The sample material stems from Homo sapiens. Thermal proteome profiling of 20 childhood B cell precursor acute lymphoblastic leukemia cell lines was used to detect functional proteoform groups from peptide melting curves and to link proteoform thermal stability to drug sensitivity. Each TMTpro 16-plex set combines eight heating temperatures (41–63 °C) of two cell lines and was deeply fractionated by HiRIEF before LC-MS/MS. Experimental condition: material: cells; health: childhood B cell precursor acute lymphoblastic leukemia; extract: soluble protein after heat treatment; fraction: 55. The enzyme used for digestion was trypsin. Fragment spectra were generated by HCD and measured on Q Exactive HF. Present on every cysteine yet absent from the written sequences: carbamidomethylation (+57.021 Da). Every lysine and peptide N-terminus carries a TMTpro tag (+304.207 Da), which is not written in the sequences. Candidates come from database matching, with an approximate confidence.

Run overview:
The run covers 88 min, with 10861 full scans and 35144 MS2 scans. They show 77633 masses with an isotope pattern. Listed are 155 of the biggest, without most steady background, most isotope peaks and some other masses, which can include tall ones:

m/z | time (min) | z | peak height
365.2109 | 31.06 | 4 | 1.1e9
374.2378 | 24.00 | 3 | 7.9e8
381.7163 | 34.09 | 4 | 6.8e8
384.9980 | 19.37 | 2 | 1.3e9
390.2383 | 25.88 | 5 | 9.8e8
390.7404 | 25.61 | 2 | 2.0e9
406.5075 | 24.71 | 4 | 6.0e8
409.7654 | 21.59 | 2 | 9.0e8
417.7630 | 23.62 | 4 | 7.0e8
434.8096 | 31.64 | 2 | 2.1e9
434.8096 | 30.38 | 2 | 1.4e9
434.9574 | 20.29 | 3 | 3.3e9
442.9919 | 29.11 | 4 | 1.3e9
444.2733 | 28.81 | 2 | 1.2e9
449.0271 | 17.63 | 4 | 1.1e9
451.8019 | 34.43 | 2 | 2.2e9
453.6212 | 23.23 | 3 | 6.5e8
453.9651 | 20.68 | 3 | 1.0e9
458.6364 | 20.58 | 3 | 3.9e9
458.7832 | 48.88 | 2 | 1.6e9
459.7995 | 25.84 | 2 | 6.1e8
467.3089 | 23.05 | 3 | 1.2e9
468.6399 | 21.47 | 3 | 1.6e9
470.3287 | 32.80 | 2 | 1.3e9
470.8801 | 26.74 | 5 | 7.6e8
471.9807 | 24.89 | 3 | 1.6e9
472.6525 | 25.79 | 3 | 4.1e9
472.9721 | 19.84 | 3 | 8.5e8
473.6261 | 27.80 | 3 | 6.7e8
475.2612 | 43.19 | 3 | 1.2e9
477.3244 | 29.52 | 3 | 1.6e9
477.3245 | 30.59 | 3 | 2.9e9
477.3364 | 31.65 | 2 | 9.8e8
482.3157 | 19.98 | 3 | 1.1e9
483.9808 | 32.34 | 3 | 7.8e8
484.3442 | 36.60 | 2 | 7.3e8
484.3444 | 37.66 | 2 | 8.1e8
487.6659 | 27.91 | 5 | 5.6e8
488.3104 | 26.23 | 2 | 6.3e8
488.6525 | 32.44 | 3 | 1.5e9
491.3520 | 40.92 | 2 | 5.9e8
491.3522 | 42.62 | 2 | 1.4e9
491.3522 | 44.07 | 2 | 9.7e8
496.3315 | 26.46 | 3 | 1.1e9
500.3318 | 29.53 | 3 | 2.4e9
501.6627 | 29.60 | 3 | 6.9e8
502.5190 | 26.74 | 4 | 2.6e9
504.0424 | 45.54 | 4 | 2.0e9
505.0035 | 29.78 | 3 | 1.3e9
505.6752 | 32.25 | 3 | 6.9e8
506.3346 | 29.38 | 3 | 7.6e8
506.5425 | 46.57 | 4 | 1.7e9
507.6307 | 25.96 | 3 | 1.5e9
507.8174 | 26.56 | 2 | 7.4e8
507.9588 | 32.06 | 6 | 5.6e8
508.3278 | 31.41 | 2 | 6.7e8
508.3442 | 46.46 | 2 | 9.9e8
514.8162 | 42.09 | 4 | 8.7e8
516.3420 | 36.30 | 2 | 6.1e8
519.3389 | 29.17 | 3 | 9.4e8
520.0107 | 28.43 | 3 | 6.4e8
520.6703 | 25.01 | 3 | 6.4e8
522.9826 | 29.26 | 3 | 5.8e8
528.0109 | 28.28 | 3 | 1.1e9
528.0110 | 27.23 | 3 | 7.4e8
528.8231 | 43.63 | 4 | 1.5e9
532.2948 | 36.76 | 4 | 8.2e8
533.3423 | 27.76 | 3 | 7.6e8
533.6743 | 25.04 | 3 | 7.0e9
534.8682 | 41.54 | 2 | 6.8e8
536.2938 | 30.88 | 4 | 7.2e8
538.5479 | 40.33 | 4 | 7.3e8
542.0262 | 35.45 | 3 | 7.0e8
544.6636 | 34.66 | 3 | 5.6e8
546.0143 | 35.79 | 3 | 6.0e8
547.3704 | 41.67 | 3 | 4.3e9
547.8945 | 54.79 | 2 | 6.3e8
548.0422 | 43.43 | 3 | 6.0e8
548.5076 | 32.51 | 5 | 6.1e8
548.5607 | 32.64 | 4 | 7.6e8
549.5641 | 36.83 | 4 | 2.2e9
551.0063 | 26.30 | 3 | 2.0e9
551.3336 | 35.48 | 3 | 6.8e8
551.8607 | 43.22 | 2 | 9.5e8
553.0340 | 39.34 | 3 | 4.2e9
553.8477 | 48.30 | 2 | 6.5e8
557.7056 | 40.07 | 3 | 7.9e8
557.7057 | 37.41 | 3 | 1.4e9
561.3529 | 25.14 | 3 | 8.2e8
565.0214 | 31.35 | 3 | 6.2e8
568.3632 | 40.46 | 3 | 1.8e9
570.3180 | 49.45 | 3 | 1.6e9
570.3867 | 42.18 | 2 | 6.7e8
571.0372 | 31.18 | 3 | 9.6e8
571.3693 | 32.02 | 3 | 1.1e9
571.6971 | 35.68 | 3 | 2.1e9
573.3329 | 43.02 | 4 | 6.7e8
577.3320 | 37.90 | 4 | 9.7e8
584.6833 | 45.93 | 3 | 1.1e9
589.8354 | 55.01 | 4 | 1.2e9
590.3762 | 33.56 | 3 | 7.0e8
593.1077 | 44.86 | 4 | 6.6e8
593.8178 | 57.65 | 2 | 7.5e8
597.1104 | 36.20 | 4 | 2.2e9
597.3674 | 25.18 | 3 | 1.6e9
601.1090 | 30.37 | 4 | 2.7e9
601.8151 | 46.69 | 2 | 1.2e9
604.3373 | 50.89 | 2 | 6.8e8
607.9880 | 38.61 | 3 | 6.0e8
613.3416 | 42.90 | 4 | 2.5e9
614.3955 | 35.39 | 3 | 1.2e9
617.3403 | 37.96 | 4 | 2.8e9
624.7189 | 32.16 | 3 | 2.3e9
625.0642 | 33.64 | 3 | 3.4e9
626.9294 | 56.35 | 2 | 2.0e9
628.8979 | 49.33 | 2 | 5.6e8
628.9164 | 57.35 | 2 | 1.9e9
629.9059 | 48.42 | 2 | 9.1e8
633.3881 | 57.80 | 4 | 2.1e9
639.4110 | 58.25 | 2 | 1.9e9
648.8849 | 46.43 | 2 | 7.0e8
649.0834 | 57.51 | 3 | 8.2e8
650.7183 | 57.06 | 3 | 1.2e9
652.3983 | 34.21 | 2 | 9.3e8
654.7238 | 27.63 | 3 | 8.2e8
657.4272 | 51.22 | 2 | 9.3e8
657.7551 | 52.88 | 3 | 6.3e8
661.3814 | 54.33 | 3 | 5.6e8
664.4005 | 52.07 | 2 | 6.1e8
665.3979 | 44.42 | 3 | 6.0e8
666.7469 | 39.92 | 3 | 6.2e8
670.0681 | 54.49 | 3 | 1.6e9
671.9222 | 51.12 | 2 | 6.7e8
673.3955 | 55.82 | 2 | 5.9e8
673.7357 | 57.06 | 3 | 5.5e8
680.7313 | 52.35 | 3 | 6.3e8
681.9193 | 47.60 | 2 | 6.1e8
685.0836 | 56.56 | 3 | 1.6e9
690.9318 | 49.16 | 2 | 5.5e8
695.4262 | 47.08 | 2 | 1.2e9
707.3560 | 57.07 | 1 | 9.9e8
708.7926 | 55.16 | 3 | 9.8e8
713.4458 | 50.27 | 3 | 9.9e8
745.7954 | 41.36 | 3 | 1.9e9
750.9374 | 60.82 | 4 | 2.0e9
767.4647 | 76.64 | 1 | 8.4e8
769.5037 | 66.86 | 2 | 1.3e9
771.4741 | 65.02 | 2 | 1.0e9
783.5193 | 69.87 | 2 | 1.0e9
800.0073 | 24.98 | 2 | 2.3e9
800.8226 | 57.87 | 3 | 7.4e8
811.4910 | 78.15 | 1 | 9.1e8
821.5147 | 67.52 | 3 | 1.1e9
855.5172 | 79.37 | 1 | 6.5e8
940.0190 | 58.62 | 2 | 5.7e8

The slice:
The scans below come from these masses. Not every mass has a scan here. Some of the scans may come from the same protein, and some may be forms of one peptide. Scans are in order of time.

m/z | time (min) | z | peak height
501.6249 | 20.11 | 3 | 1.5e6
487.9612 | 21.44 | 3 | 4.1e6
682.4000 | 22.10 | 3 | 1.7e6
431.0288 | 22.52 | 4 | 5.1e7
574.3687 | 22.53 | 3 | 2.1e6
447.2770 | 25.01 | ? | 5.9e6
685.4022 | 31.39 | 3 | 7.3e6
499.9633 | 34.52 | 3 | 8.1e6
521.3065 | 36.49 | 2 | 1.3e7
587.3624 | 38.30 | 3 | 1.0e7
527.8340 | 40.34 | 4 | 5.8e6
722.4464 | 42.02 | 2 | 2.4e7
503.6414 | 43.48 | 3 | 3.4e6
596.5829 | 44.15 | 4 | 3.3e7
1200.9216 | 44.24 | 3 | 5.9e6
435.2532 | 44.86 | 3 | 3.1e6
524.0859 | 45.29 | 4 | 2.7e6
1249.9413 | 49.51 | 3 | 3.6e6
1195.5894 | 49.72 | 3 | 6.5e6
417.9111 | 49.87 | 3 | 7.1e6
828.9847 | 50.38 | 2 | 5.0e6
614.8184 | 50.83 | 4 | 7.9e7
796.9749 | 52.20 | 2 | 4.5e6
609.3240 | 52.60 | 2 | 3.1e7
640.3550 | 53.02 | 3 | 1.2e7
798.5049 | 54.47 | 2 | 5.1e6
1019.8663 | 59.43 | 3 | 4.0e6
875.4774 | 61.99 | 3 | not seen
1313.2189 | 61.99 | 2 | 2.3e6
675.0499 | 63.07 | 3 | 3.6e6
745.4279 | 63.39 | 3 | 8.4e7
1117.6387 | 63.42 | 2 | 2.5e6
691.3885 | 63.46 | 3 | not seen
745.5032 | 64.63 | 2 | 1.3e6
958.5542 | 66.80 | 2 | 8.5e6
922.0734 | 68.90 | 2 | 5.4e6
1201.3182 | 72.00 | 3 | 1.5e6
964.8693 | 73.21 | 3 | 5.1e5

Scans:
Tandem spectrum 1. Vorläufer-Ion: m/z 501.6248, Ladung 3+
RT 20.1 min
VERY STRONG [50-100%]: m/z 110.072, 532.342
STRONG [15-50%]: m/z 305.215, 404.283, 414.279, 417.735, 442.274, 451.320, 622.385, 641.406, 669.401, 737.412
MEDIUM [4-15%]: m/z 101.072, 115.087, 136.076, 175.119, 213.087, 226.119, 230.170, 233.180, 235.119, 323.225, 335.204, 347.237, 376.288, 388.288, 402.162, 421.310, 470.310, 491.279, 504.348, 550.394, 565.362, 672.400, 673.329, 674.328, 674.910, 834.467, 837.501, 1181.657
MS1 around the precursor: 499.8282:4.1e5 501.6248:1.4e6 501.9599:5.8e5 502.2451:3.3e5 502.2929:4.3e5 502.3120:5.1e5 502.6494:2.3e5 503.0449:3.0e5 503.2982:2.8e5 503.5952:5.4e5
Candidate peptides: {"VQHPN(deam)GNK": "99%"}
From: Immunoglobulin heavy constant mu (IGHM, P01871) (or a close relative)
Fragment assignments: 101.072 immonium Q, 110.072 immonium H, 213.087 int PN(deam), 235.119 int HP, 305.215 whole tag, 335.204 b3^2+, 376.288 a1, 404.283 b1, 417.735 y5^2+, 451.320 y1, 504.348 a2, 532.342 b2, 565.362 y2, 622.385 y3, 641.406 a3, 669.401 b3, 737.412 y4, 834.467 y5

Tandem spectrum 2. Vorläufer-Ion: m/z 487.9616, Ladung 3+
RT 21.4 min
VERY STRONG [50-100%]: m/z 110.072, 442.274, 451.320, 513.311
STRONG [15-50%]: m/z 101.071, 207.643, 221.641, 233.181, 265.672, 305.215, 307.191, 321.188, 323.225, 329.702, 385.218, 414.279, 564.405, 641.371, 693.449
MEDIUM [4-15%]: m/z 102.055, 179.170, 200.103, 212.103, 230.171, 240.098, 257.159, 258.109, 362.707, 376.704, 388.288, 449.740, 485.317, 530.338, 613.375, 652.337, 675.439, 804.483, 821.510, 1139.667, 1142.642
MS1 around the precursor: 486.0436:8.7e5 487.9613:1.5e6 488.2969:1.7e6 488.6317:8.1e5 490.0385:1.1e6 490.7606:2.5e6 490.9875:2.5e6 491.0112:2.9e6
Candidate peptides: {"HAQQELK": "99%"}
From: Structural maintenance of chromosomes protein 2 (SMC2, O95347)
Fragment assignments: 101.071 immonium Q, 102.055 immonium E, 110.072 immonium H, 200.103 int AQ, 221.641 b1^2+, 240.098 int QE-H2O, 257.159 b2^2+, 258.109 int QE, 305.215 whole tag, 321.188 b3^2+, 376.704 b4-NH3^2+, 385.218 b4^2+, 414.279 a1, 442.274 b1, 449.740 b5^2+, 451.320 y1, 485.317 a2, 513.311 b2, 564.405 y2, 613.375 a3, 641.371 b3, 675.439 y3-H2O, 693.449 y3, 804.483 y4-NH3, 821.510 y4

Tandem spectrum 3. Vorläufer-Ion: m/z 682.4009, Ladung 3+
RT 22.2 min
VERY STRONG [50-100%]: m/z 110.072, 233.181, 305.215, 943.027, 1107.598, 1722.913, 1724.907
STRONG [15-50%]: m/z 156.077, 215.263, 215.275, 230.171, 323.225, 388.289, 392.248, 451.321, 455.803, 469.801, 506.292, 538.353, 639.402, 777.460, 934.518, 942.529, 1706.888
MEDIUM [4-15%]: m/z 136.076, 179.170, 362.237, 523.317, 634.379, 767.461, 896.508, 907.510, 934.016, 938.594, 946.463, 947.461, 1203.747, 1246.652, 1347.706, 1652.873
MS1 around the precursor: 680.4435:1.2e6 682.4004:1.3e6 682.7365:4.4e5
Candidate peptides: {"SNKPNEQTSK": "99%"}
From: Breast cancer type 1 susceptibility protein (BRCA1, P38398)
Fragment assignments: 305.215 whole tag, 392.248 b1, 451.321 y1, 469.801 b3^2+, 506.292 b2, 538.353 y2, 639.402 y3, 767.461 y4, 896.508 y5, 938.594 b3, 1107.598 y7

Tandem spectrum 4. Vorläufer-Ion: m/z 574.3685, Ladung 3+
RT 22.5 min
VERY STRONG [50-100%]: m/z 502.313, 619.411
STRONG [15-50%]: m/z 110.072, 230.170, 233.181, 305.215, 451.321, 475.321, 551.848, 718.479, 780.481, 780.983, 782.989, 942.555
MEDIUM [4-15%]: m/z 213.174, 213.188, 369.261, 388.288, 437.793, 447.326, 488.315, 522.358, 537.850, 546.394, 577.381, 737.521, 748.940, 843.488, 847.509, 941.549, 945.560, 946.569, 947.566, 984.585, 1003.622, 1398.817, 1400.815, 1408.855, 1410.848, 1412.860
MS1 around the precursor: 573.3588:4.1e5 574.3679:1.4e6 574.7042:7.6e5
Candidate peptides: {"KHEVPAK": "99%"}
From: Prosaposin (PSAP, P07602)
Fragment assignments: 110.072 immonium H, 305.215 whole tag, 369.261 b1^2+, 437.793 b2^2+, 451.321 y1, 502.313 b3^2+, 522.358 y2, 551.848 b4^2+, 619.411 y3, 718.479 y4, 737.521 b1, 984.585 y6, 1003.622 b3

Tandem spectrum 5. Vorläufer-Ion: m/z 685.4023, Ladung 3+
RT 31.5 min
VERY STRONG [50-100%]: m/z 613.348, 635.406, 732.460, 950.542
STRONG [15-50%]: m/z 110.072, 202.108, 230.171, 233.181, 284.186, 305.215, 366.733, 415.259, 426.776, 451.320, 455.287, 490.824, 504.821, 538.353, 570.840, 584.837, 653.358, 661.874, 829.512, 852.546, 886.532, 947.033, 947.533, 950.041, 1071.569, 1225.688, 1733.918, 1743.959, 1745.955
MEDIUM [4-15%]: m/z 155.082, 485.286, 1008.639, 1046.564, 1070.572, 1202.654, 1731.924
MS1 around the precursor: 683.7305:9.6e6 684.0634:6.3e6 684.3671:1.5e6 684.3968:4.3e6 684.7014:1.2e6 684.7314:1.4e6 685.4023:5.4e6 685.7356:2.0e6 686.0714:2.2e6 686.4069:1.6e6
Candidate peptides: {"KDGVCGPPPSK": "99%"}
From: RNA cytosine C(5)-methyltransferase NSUN2 (NSUN2, Q08J23)
Fragment assignments: 155.082 int GP, 305.215 whole tag, 366.733 y4^2+, 415.259 y5^2+, 426.776 b2^2+, 451.320 y1, 455.287 b3^2+, 504.821 b4^2+, 538.353 y2, 584.837 b5^2+, 613.348 b6^2+, 635.406 y3, 653.358 b7-NH3^2+, 661.874 b7^2+, 732.460 y4, 829.512 y5, 852.546 b2, 886.532 y6, 1008.639 b4, 1046.564 y7, 1202.654 y9, 1225.688 b6

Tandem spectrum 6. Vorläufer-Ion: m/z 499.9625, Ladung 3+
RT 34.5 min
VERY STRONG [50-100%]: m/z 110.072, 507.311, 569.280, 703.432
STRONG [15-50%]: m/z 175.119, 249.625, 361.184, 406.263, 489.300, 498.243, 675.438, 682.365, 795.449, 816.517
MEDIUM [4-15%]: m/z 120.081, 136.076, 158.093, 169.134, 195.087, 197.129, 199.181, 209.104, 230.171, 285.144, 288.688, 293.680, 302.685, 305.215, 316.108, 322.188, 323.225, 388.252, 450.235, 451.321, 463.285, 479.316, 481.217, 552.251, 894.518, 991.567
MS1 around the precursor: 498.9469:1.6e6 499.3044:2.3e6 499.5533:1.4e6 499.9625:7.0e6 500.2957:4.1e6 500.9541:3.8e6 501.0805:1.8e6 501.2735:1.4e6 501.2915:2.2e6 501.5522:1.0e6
Candidate peptides: {"TTPVLLAHGER": "99%"}
From: 26S proteasome non-ATPase regulatory subunit 2 (PSMD2, Q13200)
Fragment assignments: 110.072 immonium H, 158.093 y1-NH3, 169.134 int PV-CO, 175.119 y1, 195.087 int HG, 197.129 int PV, 209.104 int AH, 249.625 y4^2+, 285.144 y5^2+, 305.215 whole tag, 322.188 int LAH, 361.184 y3, 406.263 b1, 479.316 a2, 481.217 y4-NH3, 489.300 b2-H2O, 498.243 y4, 507.311 b2, 552.251 y5-NH3, 569.280 y5, 675.438 a4, 682.365 y6, 703.432 b4, 795.449 y7, 816.517 b5, 894.518 y8, 991.567 y9

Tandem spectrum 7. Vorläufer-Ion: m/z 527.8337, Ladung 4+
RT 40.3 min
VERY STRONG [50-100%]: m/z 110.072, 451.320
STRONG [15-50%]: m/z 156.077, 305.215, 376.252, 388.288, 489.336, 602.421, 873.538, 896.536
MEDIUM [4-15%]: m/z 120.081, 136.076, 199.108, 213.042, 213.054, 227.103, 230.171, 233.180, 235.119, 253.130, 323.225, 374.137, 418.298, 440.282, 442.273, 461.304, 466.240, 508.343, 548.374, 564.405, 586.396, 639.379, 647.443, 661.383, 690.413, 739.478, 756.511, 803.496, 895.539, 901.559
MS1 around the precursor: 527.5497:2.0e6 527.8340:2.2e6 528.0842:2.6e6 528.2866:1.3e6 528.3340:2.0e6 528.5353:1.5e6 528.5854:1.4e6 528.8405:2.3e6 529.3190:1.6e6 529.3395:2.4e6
Candidate peptides: {"ALLHKPEM(ox)IK": "99%"}
From: Centrosomal protein of 192 kDa (CEP192, Q8TEP8)
Fragment assignments: 110.072 immonium H, 199.108 int PE-CO, 227.103 int PE, 305.215 whole tag, 374.137 int PEM(ox), 376.252 b1, 451.320 y1, 489.336 b2, 564.405 y2, 586.396 b5^2+, 602.421 b3, 647.443 y3-CH4SO, 739.478 b4, 873.538 y5-CH4SO

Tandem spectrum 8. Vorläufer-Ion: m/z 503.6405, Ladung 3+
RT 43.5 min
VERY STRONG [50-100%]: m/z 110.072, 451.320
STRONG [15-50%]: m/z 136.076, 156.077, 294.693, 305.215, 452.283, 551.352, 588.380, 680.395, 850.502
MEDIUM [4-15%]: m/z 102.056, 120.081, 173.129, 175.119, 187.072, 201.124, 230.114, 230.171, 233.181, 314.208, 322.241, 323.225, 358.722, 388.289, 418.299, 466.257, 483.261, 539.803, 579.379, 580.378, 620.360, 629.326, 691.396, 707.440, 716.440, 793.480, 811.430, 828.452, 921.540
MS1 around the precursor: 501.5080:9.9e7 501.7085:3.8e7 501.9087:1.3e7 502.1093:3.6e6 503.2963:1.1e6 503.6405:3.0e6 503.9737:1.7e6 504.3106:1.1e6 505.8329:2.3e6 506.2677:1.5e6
Candidate peptides: {"FVEIGAHK": "99%"}
From: 1-phosphatidylinositol 4,5-bisphosphate phosphodiesterase gamma-2 (PLCG2, P16885)
Fragment assignments: 102.056 immonium E, 110.072 immonium H, 120.081 immonium F, 294.693 y2^2+, 305.215 whole tag, 358.722 y4^2+, 451.320 y1, 452.283 b1, 551.352 b2, 588.380 y2, 680.395 b3, 716.440 y4, 793.480 b4, 850.502 b5, 921.540 b6

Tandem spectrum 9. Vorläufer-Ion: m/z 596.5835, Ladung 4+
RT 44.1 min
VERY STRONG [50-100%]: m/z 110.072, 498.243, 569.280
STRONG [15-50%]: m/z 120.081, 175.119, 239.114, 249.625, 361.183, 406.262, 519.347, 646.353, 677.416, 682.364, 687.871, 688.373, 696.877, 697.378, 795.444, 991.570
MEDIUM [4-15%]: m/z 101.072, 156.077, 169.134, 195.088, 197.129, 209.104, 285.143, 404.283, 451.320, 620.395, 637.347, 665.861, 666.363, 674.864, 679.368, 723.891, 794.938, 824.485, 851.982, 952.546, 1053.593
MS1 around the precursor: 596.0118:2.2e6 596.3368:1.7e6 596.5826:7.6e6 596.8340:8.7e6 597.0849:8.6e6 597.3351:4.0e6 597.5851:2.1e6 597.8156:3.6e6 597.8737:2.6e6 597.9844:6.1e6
Against scan 6, the neutral mass is about 885.44 Da heavier. The peaks in common include scan 6's y3, y4, y4^2+, y5, y5^2+, y6, y7 and y9.
Candidate peptides: {"TITGFQTHTTPVLLAHGER": "99%"}
From: 26S proteasome non-ATPase regulatory subunit 2 (PSMD2, Q13200)
Fragment assignments: 101.072 immonium Q, 110.072 immonium H, 120.081 immonium F, 169.134 int PV-CO, 175.119 y1, 195.088 int HG, 197.129 int PV, 209.104 int AH, 239.114 int TH, 249.625 y4^2+, 285.143 y5^2+, 361.183 y3, 406.262 b1, 498.243 y4, 519.347 b2, 569.280 y5, 620.395 b3, 637.347 b9-H2O^2+, 646.353 b9^2+, 665.861 y12^2+, 666.363 y12^2+ 13C, 677.416 b4, 682.364 y6, 687.871 b10-H2O^2+, 688.373 b10-H2O^2+ 13C, 696.877 b10^2+, 697.378 b10^2+ 13C, 794.938 b12^2+, 795.444 y7, 824.485 b5, 952.546 b6, 991.570 y9, 1053.593 b7

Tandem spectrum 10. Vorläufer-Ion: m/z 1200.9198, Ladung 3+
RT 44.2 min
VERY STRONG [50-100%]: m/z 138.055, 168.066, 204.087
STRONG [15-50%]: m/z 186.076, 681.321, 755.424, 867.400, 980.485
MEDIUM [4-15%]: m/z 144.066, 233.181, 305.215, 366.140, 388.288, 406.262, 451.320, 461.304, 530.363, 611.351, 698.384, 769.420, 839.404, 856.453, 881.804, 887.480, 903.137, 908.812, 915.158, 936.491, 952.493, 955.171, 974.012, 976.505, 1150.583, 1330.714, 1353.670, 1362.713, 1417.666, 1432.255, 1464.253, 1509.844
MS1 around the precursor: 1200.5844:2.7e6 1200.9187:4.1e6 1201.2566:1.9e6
Candidate peptides: unknown

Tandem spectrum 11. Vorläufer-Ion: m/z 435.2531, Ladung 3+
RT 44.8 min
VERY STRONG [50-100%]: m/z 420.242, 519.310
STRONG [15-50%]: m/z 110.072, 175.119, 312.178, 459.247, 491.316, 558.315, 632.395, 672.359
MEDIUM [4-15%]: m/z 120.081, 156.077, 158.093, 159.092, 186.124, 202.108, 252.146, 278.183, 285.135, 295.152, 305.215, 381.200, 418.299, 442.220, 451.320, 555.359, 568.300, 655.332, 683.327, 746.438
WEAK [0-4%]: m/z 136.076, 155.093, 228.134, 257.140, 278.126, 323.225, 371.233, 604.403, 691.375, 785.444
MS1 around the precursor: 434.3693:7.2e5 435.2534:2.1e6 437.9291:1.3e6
Candidate peptides: {"DVINVFHR": "99%"}
From: Cyclin-L2 (CCNL2, Q96S94)
Fragment assignments: 110.072 immonium H, 120.081 immonium F, 158.093 y1-NH3, 175.119 y1, 228.134 int IN, 257.140 int FH-CO, 285.135 int FH, 295.152 y2-NH3, 305.215 whole tag, 312.178 y2, 420.242 b1, 442.220 y3-NH3, 459.247 y3, 491.316 a2, 519.310 b2, 558.315 y4, 604.403 a3, 632.395 b3, 655.332 y5-NH3, 672.359 y5, 746.438 b4, 785.444 y6

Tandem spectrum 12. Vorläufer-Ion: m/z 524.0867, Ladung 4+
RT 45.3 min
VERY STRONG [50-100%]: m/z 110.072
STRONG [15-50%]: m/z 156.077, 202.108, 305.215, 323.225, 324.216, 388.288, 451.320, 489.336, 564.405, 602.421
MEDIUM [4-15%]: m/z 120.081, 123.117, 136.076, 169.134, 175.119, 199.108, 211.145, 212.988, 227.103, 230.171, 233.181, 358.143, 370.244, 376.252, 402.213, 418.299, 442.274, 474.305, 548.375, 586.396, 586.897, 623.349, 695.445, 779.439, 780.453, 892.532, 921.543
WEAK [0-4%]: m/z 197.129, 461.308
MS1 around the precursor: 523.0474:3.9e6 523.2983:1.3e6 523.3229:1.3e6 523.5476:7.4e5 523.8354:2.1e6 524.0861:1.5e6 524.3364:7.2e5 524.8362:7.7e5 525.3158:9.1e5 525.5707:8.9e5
Candidate peptides: {"ALLHKPEMIK selected as M+1": "99%"}
From: Centrosomal protein of 192 kDa (CEP192, Q8TEP8)
Fragment assignments: 110.072 immonium H, 199.108 int PE-CO, 227.103 int PE, 305.215 whole tag, 358.143 int PEM, 370.244 b4^2+, 376.252 b1, 451.320 y1, 489.336 b2, 564.405 y2, 586.396 b5^2+, 586.897 b5^2+ 13C, 602.421 b3, 695.445 y3, 921.543 y5

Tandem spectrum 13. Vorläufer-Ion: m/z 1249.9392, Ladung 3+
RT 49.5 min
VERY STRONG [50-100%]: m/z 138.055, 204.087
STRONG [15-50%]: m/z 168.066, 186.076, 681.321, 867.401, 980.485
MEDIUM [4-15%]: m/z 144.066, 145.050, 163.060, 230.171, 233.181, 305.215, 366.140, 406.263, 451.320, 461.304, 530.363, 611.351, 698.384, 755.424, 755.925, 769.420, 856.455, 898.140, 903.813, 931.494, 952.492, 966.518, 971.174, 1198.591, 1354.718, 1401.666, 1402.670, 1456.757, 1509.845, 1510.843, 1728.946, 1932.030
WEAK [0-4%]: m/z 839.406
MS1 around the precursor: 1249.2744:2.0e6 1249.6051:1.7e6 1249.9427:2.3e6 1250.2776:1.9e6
Candidate peptides: none found

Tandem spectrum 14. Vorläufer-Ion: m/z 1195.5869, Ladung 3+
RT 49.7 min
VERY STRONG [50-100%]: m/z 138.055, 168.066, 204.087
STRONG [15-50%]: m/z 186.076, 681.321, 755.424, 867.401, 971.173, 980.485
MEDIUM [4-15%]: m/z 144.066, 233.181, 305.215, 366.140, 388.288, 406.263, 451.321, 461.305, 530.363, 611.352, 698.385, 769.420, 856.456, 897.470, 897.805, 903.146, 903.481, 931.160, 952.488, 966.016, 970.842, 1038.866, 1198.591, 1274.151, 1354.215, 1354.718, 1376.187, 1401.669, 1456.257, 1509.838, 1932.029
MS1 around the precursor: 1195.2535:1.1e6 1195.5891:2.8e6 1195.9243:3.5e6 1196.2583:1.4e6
Candidate peptides: {"TCDWLPKPNMSASCK with an N-glycan of about 876 Da, composition not settled, taking the precursor as the M+1 isotope peak": "90%"}
From: Prosaposin (PSAP, P07602)
Fragment assignments: 138.055 ox HexNAc fragment, 144.066 ox HexNAc fragment, 168.066 ox HexNAc-2H2O, 186.076 ox HexNAc-H2O, 204.087 ox HexNAc, 305.215 whole tag, 366.140 ox HexHexNAc, 406.263 b1, 451.321 y1, 530.363 int PK, 611.352 y2, 681.321 b3, 698.385 y3, 755.424 b7^2+, 769.420 y4, 856.456 y5, 867.401 b4, 903.146 Y0^3+, 903.481 Y0^3+ 13C, 952.488 a5, 970.842 Y1^3+, 980.485 b5, 1198.591 y8, 1354.215 Y0^2+, 1354.718 Y0^2+ 13C, 1509.838 b7

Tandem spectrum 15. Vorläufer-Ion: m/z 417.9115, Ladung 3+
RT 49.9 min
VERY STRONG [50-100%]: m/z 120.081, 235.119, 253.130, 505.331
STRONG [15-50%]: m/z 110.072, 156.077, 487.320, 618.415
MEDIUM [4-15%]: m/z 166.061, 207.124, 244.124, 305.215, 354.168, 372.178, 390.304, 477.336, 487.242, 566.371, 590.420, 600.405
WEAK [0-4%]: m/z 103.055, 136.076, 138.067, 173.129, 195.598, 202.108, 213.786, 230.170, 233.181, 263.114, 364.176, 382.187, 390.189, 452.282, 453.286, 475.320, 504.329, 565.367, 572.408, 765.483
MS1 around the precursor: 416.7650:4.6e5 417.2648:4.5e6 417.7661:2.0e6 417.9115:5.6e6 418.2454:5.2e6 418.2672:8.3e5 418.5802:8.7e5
Candidate peptides: {"LSLFPHPH": "99%"}
From: FHF complex subunit HOOK interacting protein 2A (FHIP2A, Q5W0V3)
Fragment assignments: 110.072 immonium H, 120.081 immonium F, 138.067 y1-H2O, 156.077 y1, 195.598 y3^2+, 235.119 y2-H2O, 244.124 y4^2+, 253.130 y2, 305.215 whole tag, 372.178 y3-H2O, 382.187 int FPH, 390.189 y3, 390.304 a1, 477.336 a2, 487.242 y4, 487.320 b2-H2O, 505.331 b2, 590.420 a3, 600.405 b3-H2O, 618.415 b3, 765.483 b4

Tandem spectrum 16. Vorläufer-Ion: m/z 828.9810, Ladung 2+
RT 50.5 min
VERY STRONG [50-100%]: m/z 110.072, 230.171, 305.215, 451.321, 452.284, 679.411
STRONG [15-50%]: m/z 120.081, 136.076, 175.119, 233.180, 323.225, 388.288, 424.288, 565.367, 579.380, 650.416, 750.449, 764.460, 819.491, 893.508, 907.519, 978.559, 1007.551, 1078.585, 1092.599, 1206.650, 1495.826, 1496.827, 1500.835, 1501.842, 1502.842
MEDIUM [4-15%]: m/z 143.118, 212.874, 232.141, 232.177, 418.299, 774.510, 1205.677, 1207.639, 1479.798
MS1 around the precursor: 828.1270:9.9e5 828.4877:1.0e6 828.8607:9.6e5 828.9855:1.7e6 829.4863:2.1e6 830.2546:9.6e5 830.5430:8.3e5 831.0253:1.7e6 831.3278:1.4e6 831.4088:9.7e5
Candidate peptides: {"FLNAE(me)NAQK": "90%"}
From: Ran-specific GTPase-activating protein (RANBP1, P43487)
Fragment assignments: 120.081 immonium F, 305.215 whole tag, 424.288 a1, 451.321 y1, 452.284 b1, 565.367 b2, 579.380 y2, 650.416 y3, 679.411 b3, 750.449 b4, 764.460 y4, 893.508 b5, 907.519 y5, 978.559 y6, 1007.551 b6, 1078.585 b7, 1092.599 y7, 1205.677 y8, 1206.650 b8

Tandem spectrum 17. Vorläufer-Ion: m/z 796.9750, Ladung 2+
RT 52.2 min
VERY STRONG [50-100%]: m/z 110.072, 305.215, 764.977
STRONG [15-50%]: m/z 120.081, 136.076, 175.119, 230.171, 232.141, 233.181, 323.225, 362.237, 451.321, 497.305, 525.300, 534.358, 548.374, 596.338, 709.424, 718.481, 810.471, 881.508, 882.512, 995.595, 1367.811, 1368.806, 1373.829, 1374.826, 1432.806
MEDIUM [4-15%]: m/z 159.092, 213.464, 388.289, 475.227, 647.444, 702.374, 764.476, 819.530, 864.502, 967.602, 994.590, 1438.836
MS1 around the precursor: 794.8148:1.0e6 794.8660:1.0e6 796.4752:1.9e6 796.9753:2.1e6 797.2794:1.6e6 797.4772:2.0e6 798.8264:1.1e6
Candidate peptides: {"GYALTAIM(ox)K selected as M+1": "95%"}
From: AP-1 complex subunit gamma-1 (AP1G1, O43747) (or a close relative)
Fragment assignments: 136.076 immonium Y, 305.215 whole tag, 362.237 b1, 451.321 y1, 497.305 a2, 525.300 b2, 534.358 y2-CH4SO, 596.338 b3, 647.444 y3-CH4SO, 709.424 b4, 718.481 y4-CH4SO, 764.476 prec-CH4SO^2+, 764.977 prec-CH4SO^2+ 13C, 810.471 b5, 819.530 y5-CH4SO, 881.508 b6, 882.512 b6 13C, 994.590 b7, 995.595 b7 13C

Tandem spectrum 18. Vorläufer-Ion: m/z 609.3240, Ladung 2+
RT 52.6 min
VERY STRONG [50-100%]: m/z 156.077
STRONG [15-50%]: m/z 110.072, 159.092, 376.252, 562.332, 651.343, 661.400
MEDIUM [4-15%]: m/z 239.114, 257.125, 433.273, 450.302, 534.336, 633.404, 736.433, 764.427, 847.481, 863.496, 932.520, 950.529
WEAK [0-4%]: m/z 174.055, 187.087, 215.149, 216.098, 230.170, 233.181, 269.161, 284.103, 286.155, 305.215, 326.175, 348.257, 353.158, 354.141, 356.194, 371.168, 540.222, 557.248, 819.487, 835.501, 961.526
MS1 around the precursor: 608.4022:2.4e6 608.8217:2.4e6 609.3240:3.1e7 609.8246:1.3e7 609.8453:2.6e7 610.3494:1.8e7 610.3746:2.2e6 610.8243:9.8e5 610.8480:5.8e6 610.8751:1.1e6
Candidate peptides: {"AWVWNTH": "99%"}
From: Ran-specific GTPase-activating protein (RANBP1, P43487)
Fragment assignments: 110.072 immonium H, 156.077 y1, 159.092 immonium W, 216.098 int NT, 239.114 y2-H2O, 257.125 y2, 286.155 int WV, 305.215 whole tag, 348.257 a1, 353.158 y3-H2O, 354.141 y3-NH3, 371.168 y3, 376.252 b1, 534.336 a2, 540.222 y4-NH3, 557.248 y4, 562.332 b2, 633.404 a3, 661.400 b3, 819.487 a4, 847.481 b4, 961.526 b5

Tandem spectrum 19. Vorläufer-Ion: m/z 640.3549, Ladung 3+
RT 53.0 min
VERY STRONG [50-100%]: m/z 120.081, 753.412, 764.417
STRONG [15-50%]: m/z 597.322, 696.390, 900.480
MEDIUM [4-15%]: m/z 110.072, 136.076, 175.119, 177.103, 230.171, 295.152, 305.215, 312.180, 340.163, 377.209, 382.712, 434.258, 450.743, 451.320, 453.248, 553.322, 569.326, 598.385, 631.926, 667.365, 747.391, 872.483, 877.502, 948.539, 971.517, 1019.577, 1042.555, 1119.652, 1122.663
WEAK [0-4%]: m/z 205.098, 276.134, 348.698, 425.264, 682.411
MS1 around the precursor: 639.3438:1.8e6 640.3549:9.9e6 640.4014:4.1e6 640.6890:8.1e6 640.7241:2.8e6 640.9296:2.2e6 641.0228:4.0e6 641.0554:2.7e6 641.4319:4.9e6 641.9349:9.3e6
Candidate peptides: {"EYVGFAALPNQLHR": "99%"}
From: Septin-1 (SEPTIN1, Q8WYJ6)
Fragment assignments: 110.072 immonium H, 120.081 immonium F, 136.076 immonium Y, 175.119 y1, 177.103 int GF-CO, 205.098 int GF, 276.134 int GFA, 295.152 y2-NH3, 305.215 whole tag, 312.180 y2, 340.163 int PNQ, 382.712 y6^2+, 425.264 y3, 434.258 b1, 453.248 int LPNQ, 553.322 y4, 569.326 a2, 597.322 b2, 667.365 y5, 696.390 b3, 747.391 y6-NH3, 753.412 b4, 764.417 y6, 872.483 a5, 877.502 y7, 900.480 b5, 948.539 y8, 971.517 b6, 1019.577 y9, 1042.555 b7

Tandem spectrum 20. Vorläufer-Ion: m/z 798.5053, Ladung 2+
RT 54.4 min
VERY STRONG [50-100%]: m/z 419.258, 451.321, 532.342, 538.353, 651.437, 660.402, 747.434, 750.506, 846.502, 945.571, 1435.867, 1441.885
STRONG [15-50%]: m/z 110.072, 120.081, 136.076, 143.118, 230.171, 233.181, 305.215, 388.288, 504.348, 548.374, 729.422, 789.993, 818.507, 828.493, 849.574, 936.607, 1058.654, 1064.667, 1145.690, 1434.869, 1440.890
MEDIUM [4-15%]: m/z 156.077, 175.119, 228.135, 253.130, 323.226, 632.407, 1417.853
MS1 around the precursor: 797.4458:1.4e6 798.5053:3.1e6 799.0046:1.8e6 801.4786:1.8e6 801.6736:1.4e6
Candidate peptides: {"NLQSVVLSK": "99%"}
From: DNA mismatch repair protein Msh2 (MSH2, P43246)
Fragment assignments: 305.215 whole tag, 419.258 b1, 451.321 y1, 504.348 a2, 532.342 b2, 538.353 y2, 632.407 a3, 651.437 y3, 660.402 b3, 729.422 b4-H2O, 747.434 b4, 750.506 y4, 789.993 prec-NH3^2+, 818.507 a5, 828.493 b5-H2O, 846.502 b5, 849.574 y5, 936.607 y6, 945.571 b6, 1058.654 b7, 1064.667 y7, 1145.690 b8

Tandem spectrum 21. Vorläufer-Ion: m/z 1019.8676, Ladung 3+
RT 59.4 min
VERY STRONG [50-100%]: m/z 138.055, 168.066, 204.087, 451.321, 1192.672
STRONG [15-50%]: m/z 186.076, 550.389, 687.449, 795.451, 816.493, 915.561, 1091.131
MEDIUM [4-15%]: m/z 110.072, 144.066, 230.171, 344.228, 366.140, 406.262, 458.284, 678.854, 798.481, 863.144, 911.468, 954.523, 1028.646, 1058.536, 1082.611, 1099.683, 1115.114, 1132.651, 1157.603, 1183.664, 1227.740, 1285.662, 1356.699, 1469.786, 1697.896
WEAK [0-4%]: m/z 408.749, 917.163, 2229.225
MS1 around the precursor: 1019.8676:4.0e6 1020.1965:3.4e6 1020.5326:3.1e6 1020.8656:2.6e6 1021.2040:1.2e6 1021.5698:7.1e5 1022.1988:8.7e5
Candidate peptides: {"TNSTFVQALVEHVK carrying about 876 Da of N-glycan of unsettled composition": "90%"}
From: Prosaposin (PSAP, P07602)
Fragment assignments: 110.072 immonium H, 138.055 ox HexNAc fragment, 144.066 ox HexNAc fragment, 168.066 ox HexNAc-2H2O, 186.076 ox HexNAc-H2O, 204.087 ox HexNAc, 344.228 y3^2+, 366.140 ox HexHexNAc, 406.262 b1, 408.749 y4^2+, 451.321 y1, 458.284 y5^2+, 550.389 y2, 687.449 y3, 795.451 Y1^3+, 798.481 y4-H2O, 816.493 y4, 863.144 Y2^3+, 915.561 y5, 917.163 Y3^3+, 954.523 b6, 1028.646 y6, 1091.131 Y0^2+, 1099.683 y7, 1192.672 Y1^2+, 1227.740 y8

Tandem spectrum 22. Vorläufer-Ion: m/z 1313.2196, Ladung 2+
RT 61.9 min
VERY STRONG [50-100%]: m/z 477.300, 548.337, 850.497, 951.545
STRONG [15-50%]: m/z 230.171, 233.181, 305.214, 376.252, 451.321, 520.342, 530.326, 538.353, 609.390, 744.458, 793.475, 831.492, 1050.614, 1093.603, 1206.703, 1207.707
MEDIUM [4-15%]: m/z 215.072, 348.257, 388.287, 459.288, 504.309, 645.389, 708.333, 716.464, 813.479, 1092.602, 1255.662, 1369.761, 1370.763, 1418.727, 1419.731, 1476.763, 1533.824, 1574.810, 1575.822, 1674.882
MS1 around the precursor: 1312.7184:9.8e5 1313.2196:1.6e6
Candidate peptides: {"ATAPVSFNYYGVVTGPSASK selected as M+1": "99%"}
From: BRO1 domain-containing protein BROX (BROX, Q5VW32)
Fragment assignments: 305.214 whole tag, 348.257 a1, 376.252 b1, 451.321 y1, 459.288 b2-H2O, 477.300 b2, 520.342 a3, 530.326 b3-H2O, 538.353 y2, 548.337 b3, 609.390 y3, 645.389 b4, 708.333 int PVSFNY, 716.464 a5, 744.458 b5, 793.475 y5, 813.479 b6-H2O, 831.492 b6, 850.497 y6, 951.545 y7, 1050.614 y8, 1092.602 b8, 1093.603 b8 13C, 1206.703 y10, 1207.707 y10 13C, 1255.662 b9, 1369.761 y11, 1370.763 y11 13C, 1418.727 b10, 1419.731 b10 13C, 1574.810 b12, 1575.822 b12 13C

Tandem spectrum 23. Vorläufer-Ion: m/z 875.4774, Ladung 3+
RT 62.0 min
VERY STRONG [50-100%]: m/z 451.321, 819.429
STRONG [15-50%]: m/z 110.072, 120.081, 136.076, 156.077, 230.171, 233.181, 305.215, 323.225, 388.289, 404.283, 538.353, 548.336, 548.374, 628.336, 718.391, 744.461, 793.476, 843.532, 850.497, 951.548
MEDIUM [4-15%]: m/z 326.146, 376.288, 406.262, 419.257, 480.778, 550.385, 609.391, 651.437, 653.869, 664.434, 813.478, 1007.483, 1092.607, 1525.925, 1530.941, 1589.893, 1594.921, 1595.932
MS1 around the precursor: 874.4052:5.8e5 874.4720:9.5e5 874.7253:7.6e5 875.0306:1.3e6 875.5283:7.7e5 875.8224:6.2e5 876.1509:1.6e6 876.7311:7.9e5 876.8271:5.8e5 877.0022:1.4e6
Candidate peptides: {"ATAPVSFNYYGVVTGPSASK": "90%"}
From: BRO1 domain-containing protein BROX (BROX, Q5VW32)
Fragment assignments: 120.081 immonium F, 136.076 immonium Y, 305.215 whole tag, 451.321 y1, 538.353 y2, 548.336 b3, 609.391 y3, 744.461 b5, 793.476 y5, 813.478 b6-H2O, 850.497 y6, 951.548 y7, 1092.607 b8

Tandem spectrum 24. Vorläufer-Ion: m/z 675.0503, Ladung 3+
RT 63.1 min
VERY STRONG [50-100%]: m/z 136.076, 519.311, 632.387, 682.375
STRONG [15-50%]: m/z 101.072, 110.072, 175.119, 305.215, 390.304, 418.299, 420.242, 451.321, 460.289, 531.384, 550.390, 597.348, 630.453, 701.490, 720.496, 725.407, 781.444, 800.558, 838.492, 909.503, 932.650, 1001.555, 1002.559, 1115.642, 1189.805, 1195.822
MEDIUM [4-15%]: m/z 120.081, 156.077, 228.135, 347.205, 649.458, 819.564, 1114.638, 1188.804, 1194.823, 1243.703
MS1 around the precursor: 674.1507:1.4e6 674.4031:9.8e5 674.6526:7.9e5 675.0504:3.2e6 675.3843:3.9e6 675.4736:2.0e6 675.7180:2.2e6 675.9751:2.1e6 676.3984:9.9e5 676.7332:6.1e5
Candidate peptides: {"DVYVQLYLQHLTAR": "99%"}
From: Lamina-associated polypeptide 2, isoform alpha (TMPO, P42166)
Fragment assignments: 101.072 immonium Q, 110.072 immonium H, 136.076 immonium Y, 175.119 y1, 228.135 int VQ, 305.215 whole tag, 347.205 y3, 420.242 b1, 460.289 y4, 519.311 b2, 597.348 y5, 682.375 b3, 725.407 y6, 781.444 b4, 838.492 y7, 909.503 b5, 1001.555 y8, 1002.559 y8 13C, 1114.638 y9

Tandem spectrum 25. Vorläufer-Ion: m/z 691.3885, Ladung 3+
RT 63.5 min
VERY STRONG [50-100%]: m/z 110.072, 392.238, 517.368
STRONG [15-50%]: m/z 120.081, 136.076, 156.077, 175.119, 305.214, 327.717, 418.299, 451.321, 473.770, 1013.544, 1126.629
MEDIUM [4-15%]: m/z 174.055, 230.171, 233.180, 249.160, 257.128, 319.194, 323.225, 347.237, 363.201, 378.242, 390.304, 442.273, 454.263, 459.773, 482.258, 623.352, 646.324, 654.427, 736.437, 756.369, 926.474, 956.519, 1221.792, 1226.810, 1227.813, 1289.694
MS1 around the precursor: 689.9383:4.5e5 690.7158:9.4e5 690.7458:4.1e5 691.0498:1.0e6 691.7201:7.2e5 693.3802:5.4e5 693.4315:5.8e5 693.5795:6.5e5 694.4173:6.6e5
Candidate peptides: {"IVHEYIGGYIFLSTR": "99%"}
From: Fermitin family homolog 3 (FERMT3, Q86UX7) (or a close relative)
Fragment assignments: 110.072 immonium H, 120.081 immonium F, 136.076 immonium Y, 175.119 y1, 305.214 whole tag, 327.717 b3^2+, 363.201 y3, 390.304 a1, 392.238 b4^2+, 418.299 b1, 473.770 b5^2+, 517.368 b2, 623.352 y5, 654.427 b3, 736.437 y6, 956.519 y8, 1013.544 y9, 1126.629 y10, 1289.694 y11

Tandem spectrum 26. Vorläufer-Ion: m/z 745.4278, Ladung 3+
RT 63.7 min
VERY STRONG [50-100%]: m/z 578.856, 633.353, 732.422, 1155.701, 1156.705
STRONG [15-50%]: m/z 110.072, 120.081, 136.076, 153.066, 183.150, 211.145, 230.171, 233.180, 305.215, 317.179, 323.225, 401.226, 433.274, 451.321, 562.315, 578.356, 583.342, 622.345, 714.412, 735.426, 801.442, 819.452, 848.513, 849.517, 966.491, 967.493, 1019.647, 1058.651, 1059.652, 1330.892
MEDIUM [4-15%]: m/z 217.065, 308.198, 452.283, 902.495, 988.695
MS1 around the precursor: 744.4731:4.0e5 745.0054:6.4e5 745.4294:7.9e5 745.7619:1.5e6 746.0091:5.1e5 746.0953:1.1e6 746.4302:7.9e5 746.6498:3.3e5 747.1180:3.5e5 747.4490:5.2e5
Candidate peptides: {"QEAVSM(ox)IPPLLLNVRPH": "99%"}
From: RNA cytosine C(5)-methyltransferase NSUN2 (NSUN2, Q08J23)
Fragment assignments: 110.072 immonium H, 183.150 int IP-CO, 211.145 int IP, 305.215 whole tag, 308.198 int IPP, 433.274 b1, 562.315 b2, 578.356 y10^2+, 622.345 y5, 633.353 b3, 714.412 b4-H2O, 732.422 b4, 735.426 y6, 801.442 b5-H2O, 819.452 b5, 848.513 y7, 902.495 b6-CH4SO, 966.491 b6, 967.493 b6 13C, 1058.651 y9, 1155.701 y10

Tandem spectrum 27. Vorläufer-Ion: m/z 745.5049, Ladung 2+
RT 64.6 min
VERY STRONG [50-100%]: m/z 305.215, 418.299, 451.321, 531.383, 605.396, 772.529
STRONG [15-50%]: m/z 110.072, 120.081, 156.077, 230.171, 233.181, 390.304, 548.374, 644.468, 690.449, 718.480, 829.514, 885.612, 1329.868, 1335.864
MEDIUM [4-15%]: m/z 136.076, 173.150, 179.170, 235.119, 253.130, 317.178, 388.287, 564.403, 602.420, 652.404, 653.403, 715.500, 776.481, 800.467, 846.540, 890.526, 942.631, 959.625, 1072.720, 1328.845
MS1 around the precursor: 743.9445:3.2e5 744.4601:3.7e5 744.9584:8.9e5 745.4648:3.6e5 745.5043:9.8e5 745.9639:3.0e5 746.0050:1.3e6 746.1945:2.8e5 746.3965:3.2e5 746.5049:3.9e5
Candidate peptides: {"LLIQIGPK": "99%"}
From: DNA mismatch repair protein Msh2 (MSH2, P43246)
Fragment assignments: 305.215 whole tag, 390.304 a1, 418.299 b1, 451.321 y1, 531.383 b2, 548.374 y2, 605.396 y3, 644.468 b3, 718.480 y4, 772.529 b4, 829.514 y5-NH3, 846.540 y5, 885.612 b5, 942.631 b6, 959.625 y6

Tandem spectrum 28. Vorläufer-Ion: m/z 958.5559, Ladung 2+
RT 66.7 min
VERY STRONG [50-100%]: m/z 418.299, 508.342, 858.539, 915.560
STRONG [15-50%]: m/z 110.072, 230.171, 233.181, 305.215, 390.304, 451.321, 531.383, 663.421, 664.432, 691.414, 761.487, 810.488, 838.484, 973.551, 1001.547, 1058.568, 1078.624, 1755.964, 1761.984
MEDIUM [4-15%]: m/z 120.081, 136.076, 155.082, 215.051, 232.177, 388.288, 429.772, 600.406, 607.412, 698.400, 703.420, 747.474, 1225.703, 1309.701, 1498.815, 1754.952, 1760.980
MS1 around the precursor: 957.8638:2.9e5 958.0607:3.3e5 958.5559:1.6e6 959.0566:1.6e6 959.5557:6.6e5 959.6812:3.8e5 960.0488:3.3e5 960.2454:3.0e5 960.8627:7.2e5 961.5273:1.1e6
Candidate peptides: {"ILCFYGPPGVGK": "99%"}
From: Lon protease homolog, mitochondrial (LONP1, P36776)
Fragment assignments: 120.081 immonium F, 136.076 immonium Y, 155.082 int GP, 305.215 whole tag, 390.304 a1, 418.299 b1, 429.772 y6^2+, 451.321 y1, 508.342 y2, 531.383 b2, 607.412 y3, 663.421 a3, 664.432 y4, 691.414 b3, 761.487 y5, 810.488 a4, 838.484 b4, 858.539 y6, 915.560 y7, 973.551 a5, 1001.547 b5, 1058.568 b6, 1078.624 y8, 1225.703 y9, 1309.701 b9, 1498.815 y11

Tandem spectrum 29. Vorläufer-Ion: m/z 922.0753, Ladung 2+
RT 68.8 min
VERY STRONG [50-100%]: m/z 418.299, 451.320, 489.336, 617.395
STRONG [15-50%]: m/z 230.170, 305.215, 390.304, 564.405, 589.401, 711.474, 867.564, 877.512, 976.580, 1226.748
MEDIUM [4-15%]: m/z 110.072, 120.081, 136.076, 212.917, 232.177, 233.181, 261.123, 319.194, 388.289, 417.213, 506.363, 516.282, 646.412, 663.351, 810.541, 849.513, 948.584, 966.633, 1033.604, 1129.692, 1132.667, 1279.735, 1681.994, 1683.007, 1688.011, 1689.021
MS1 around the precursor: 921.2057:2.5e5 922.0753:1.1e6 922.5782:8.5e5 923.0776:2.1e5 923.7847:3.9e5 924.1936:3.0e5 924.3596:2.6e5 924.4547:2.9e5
Candidate peptides: {"LAQPYVGVFLK": "99%"}
From: Lon protease homolog, mitochondrial (LONP1, P36776)
Fragment assignments: 120.081 immonium F, 136.076 immonium Y, 261.123 int PY, 305.215 whole tag, 390.304 a1, 417.213 int PYVG, 418.299 b1, 451.320 y1, 489.336 b2, 516.282 int PYVGV, 564.405 y2, 589.401 a3, 617.395 b3, 663.351 int PYVGVF, 711.474 y3, 810.541 y4, 849.513 a5, 867.564 y5, 877.512 b5, 948.584 a6, 966.633 y6, 976.580 b6, 1033.604 b7, 1129.692 y7, 1132.667 b8, 1226.748 y8, 1279.735 b9

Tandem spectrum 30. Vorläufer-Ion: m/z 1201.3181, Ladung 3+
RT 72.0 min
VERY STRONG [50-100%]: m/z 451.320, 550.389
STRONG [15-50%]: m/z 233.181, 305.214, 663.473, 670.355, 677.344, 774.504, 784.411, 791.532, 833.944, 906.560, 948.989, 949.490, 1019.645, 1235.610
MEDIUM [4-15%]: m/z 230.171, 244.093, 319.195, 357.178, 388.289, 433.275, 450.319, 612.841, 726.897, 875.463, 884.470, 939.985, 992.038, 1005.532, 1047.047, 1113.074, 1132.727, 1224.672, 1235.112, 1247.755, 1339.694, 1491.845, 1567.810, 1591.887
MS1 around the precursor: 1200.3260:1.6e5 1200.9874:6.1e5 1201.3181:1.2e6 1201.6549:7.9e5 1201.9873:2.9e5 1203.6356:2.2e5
Candidate peptides: {"QEDKDDLDVTELTNEDLLDQLVK selected as M+1": "90%"}
From: Lamina-associated polypeptide 2, isoform alpha (TMPO, P42166)
Fragment assignments: 244.093 int NE, 305.214 whole tag, 357.178 int LDQ, 433.275 b1, 451.320 y1, 550.389 y2, 612.841 b5^2+, 663.473 y3, 670.355 b6^2+, 677.344 b3, 726.897 b7^2+, 774.504 y4-NH3, 784.411 b8^2+, 791.532 y4, 833.944 b9^2+, 875.463 b10-H2O^2+, 884.470 b10^2+, 906.560 y5, 939.985 b11-H2O^2+, 948.989 b11^2+, 949.490 b11^2+ 13C, 1005.532 b12^2+, 1019.645 y6, 1047.047 b13-H2O^2+, 1113.074 b14^2+, 1132.727 y7, 1224.672 b5, 1235.112 b16^2+, 1235.610 b16^2+ 13C, 1247.755 y8, 1339.694 b6, 1567.810 b8, 1591.887 y11

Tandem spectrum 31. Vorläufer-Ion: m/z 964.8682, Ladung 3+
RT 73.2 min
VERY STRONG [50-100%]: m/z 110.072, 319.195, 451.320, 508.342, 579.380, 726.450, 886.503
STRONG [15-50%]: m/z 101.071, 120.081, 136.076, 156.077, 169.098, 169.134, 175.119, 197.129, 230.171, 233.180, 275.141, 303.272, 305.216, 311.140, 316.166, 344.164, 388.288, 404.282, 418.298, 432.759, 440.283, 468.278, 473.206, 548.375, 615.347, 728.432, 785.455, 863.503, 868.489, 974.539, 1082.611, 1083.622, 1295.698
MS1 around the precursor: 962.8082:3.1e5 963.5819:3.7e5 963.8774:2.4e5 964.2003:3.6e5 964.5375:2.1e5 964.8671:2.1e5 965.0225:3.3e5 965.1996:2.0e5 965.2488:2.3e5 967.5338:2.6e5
Candidate peptides: {"YFLGTPVM(ox)EPAFIIQHFAGK selected as M+2": "98%"}
From: Unconventional myosin-IXb (MYO9B, Q13459)
Fragment assignments: 101.071 immonium Q, 110.072 immonium H, 120.081 immonium F, 136.076 immonium Y, 169.098 int PA, 169.134 int PV-CO, 197.129 int PV, 305.216 whole tag, 316.166 int PAF, 344.164 int PVM(ox), 440.283 a1, 451.320 y1, 468.278 b1, 473.206 int PVM(ox)E, 508.342 y2, 579.380 y3, 615.347 b2, 726.450 y4, 728.432 b3, 785.455 b4, 863.503 y5, 868.489 b5-H2O, 886.503 b5, 974.539 y6-NH3, 1082.611 b7, 1083.622 b7 13C

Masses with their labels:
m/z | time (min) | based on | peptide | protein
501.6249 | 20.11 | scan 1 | VQHPN(deam)GNK | IGHM (or a close relative)
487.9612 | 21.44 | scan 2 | HAQQELK | SMC2
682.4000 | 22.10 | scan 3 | SNKPNEQTSK | BRCA1
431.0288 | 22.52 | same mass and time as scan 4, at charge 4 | KHEVPAK | PSAP
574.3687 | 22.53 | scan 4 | KHEVPAK | PSAP
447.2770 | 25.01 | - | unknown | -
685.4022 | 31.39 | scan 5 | KDGVCGPPPSK | NSUN2
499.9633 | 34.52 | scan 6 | TTPVLLAHGER | PSMD2
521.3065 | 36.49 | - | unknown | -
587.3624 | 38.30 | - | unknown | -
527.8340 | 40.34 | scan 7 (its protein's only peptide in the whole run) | ALLHKPEM(ox)IK | CEP192 (rests on one peptide)
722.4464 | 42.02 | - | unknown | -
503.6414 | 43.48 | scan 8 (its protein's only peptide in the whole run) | FVEIGAHK | PLCG2 (rests on one peptide)
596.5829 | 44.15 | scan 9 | TITGFQTHTTPVLLAHGER | PSMD2
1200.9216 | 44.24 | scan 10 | unknown | -
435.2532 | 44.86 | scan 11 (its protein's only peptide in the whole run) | DVINVFHR | CCNL2 (rests on one peptide)
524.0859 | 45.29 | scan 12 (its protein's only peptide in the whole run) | ALLHKPEMIK selected as M+1 | CEP192 (rests on one peptide)
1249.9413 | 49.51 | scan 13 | unknown | -
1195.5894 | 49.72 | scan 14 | TCDWLPKPNMSASCK plus an N-glycan near 876 Da; its composition is open, taking the precursor as the M+1 isotope peak | PSAP
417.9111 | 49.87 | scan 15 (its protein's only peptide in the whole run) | LSLFPHPH | FHIP2A (rests on one peptide)
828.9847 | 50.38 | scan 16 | FLNAE(me)NAQK | RANBP1
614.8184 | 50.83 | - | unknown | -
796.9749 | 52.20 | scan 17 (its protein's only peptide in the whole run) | GYALTAIM(ox)K selected as M+1 | AP1G1 (or a close relative) (rests on one peptide)
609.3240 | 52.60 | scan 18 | AWVWNTH | RANBP1
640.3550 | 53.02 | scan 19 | EYVGFAALPNQLHR | SEPTIN1
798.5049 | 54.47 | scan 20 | NLQSVVLSK | MSH2
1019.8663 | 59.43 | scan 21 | TNSTFVQALVEHVK with an N-glycan of about 876 Da, composition not settled | PSAP
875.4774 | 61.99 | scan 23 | ATAPVSFNYYGVVTGPSASK | BROX
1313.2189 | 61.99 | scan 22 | ATAPVSFNYYGVVTGPSASK selected as M+1 | BROX
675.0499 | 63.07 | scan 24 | DVYVQLYLQHLTAR | TMPO
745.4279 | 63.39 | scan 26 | QEAVSM(ox)IPPLLLNVRPH | NSUN2
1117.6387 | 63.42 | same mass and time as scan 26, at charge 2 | QEAVSM(ox)IPPLLLNVRPH | NSUN2
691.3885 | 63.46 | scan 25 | IVHEYIGGYIFLSTR | FERMT3 (or a close relative)
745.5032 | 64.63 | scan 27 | LLIQIGPK | MSH2
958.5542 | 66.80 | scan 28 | ILCFYGPPGVGK | LONP1
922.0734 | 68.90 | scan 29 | LAQPYVGVFLK | LONP1
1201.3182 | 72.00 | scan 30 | QEDKDDLDVTELTNEDLLDQLVK selected as M+1 | TMPO
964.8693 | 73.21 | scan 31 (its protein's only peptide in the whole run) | YFLGTPVM(ox)EPAFIIQHFAGK selected as M+2 | MYO9B (rests on one peptide)

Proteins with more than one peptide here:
- Scans 4, 14 and 21: 3 peptides of Prosaposin (PSAP, P07602). These scans cover residues 93-107, 214-227 and 304-310 of its 524 residues.
- Scans 5 and 26: 2 peptides of RNA cytosine C(5)-methyltransferase NSUN2 (NSUN2, Q08J23). These scans cover residues 161-177 and 498-508 of its 767 residues.
- Scans 6 and 9: 2 peptides of 26S proteasome non-ATPase regulatory subunit 2 (PSMD2, Q13200). These scans cover residues 861-879 of its 908 residues.
- Scans 16 and 18: 2 peptides of Ran-specific GTPase-activating protein (RANBP1, P43487). These scans cover residues 119-125 and 142-150 of its 201 residues.
- Scans 20 and 27: 2 peptides of DNA mismatch repair protein Msh2 (MSH2, P43246). These scans cover residues 74-82 and 190-197 of its 934 residues.
- Scans 24 and 30: 2 peptides of Lamina-associated polypeptide 2, isoform alpha (TMPO, P42166). These scans cover residues 35-48 and 104-126 of its 694 residues.
- Scans 28 and 29: 2 peptides of Lon protease homolog, mitochondrial (LONP1, P36776). These scans cover residues 159-169 and 518-529 of its 959 residues.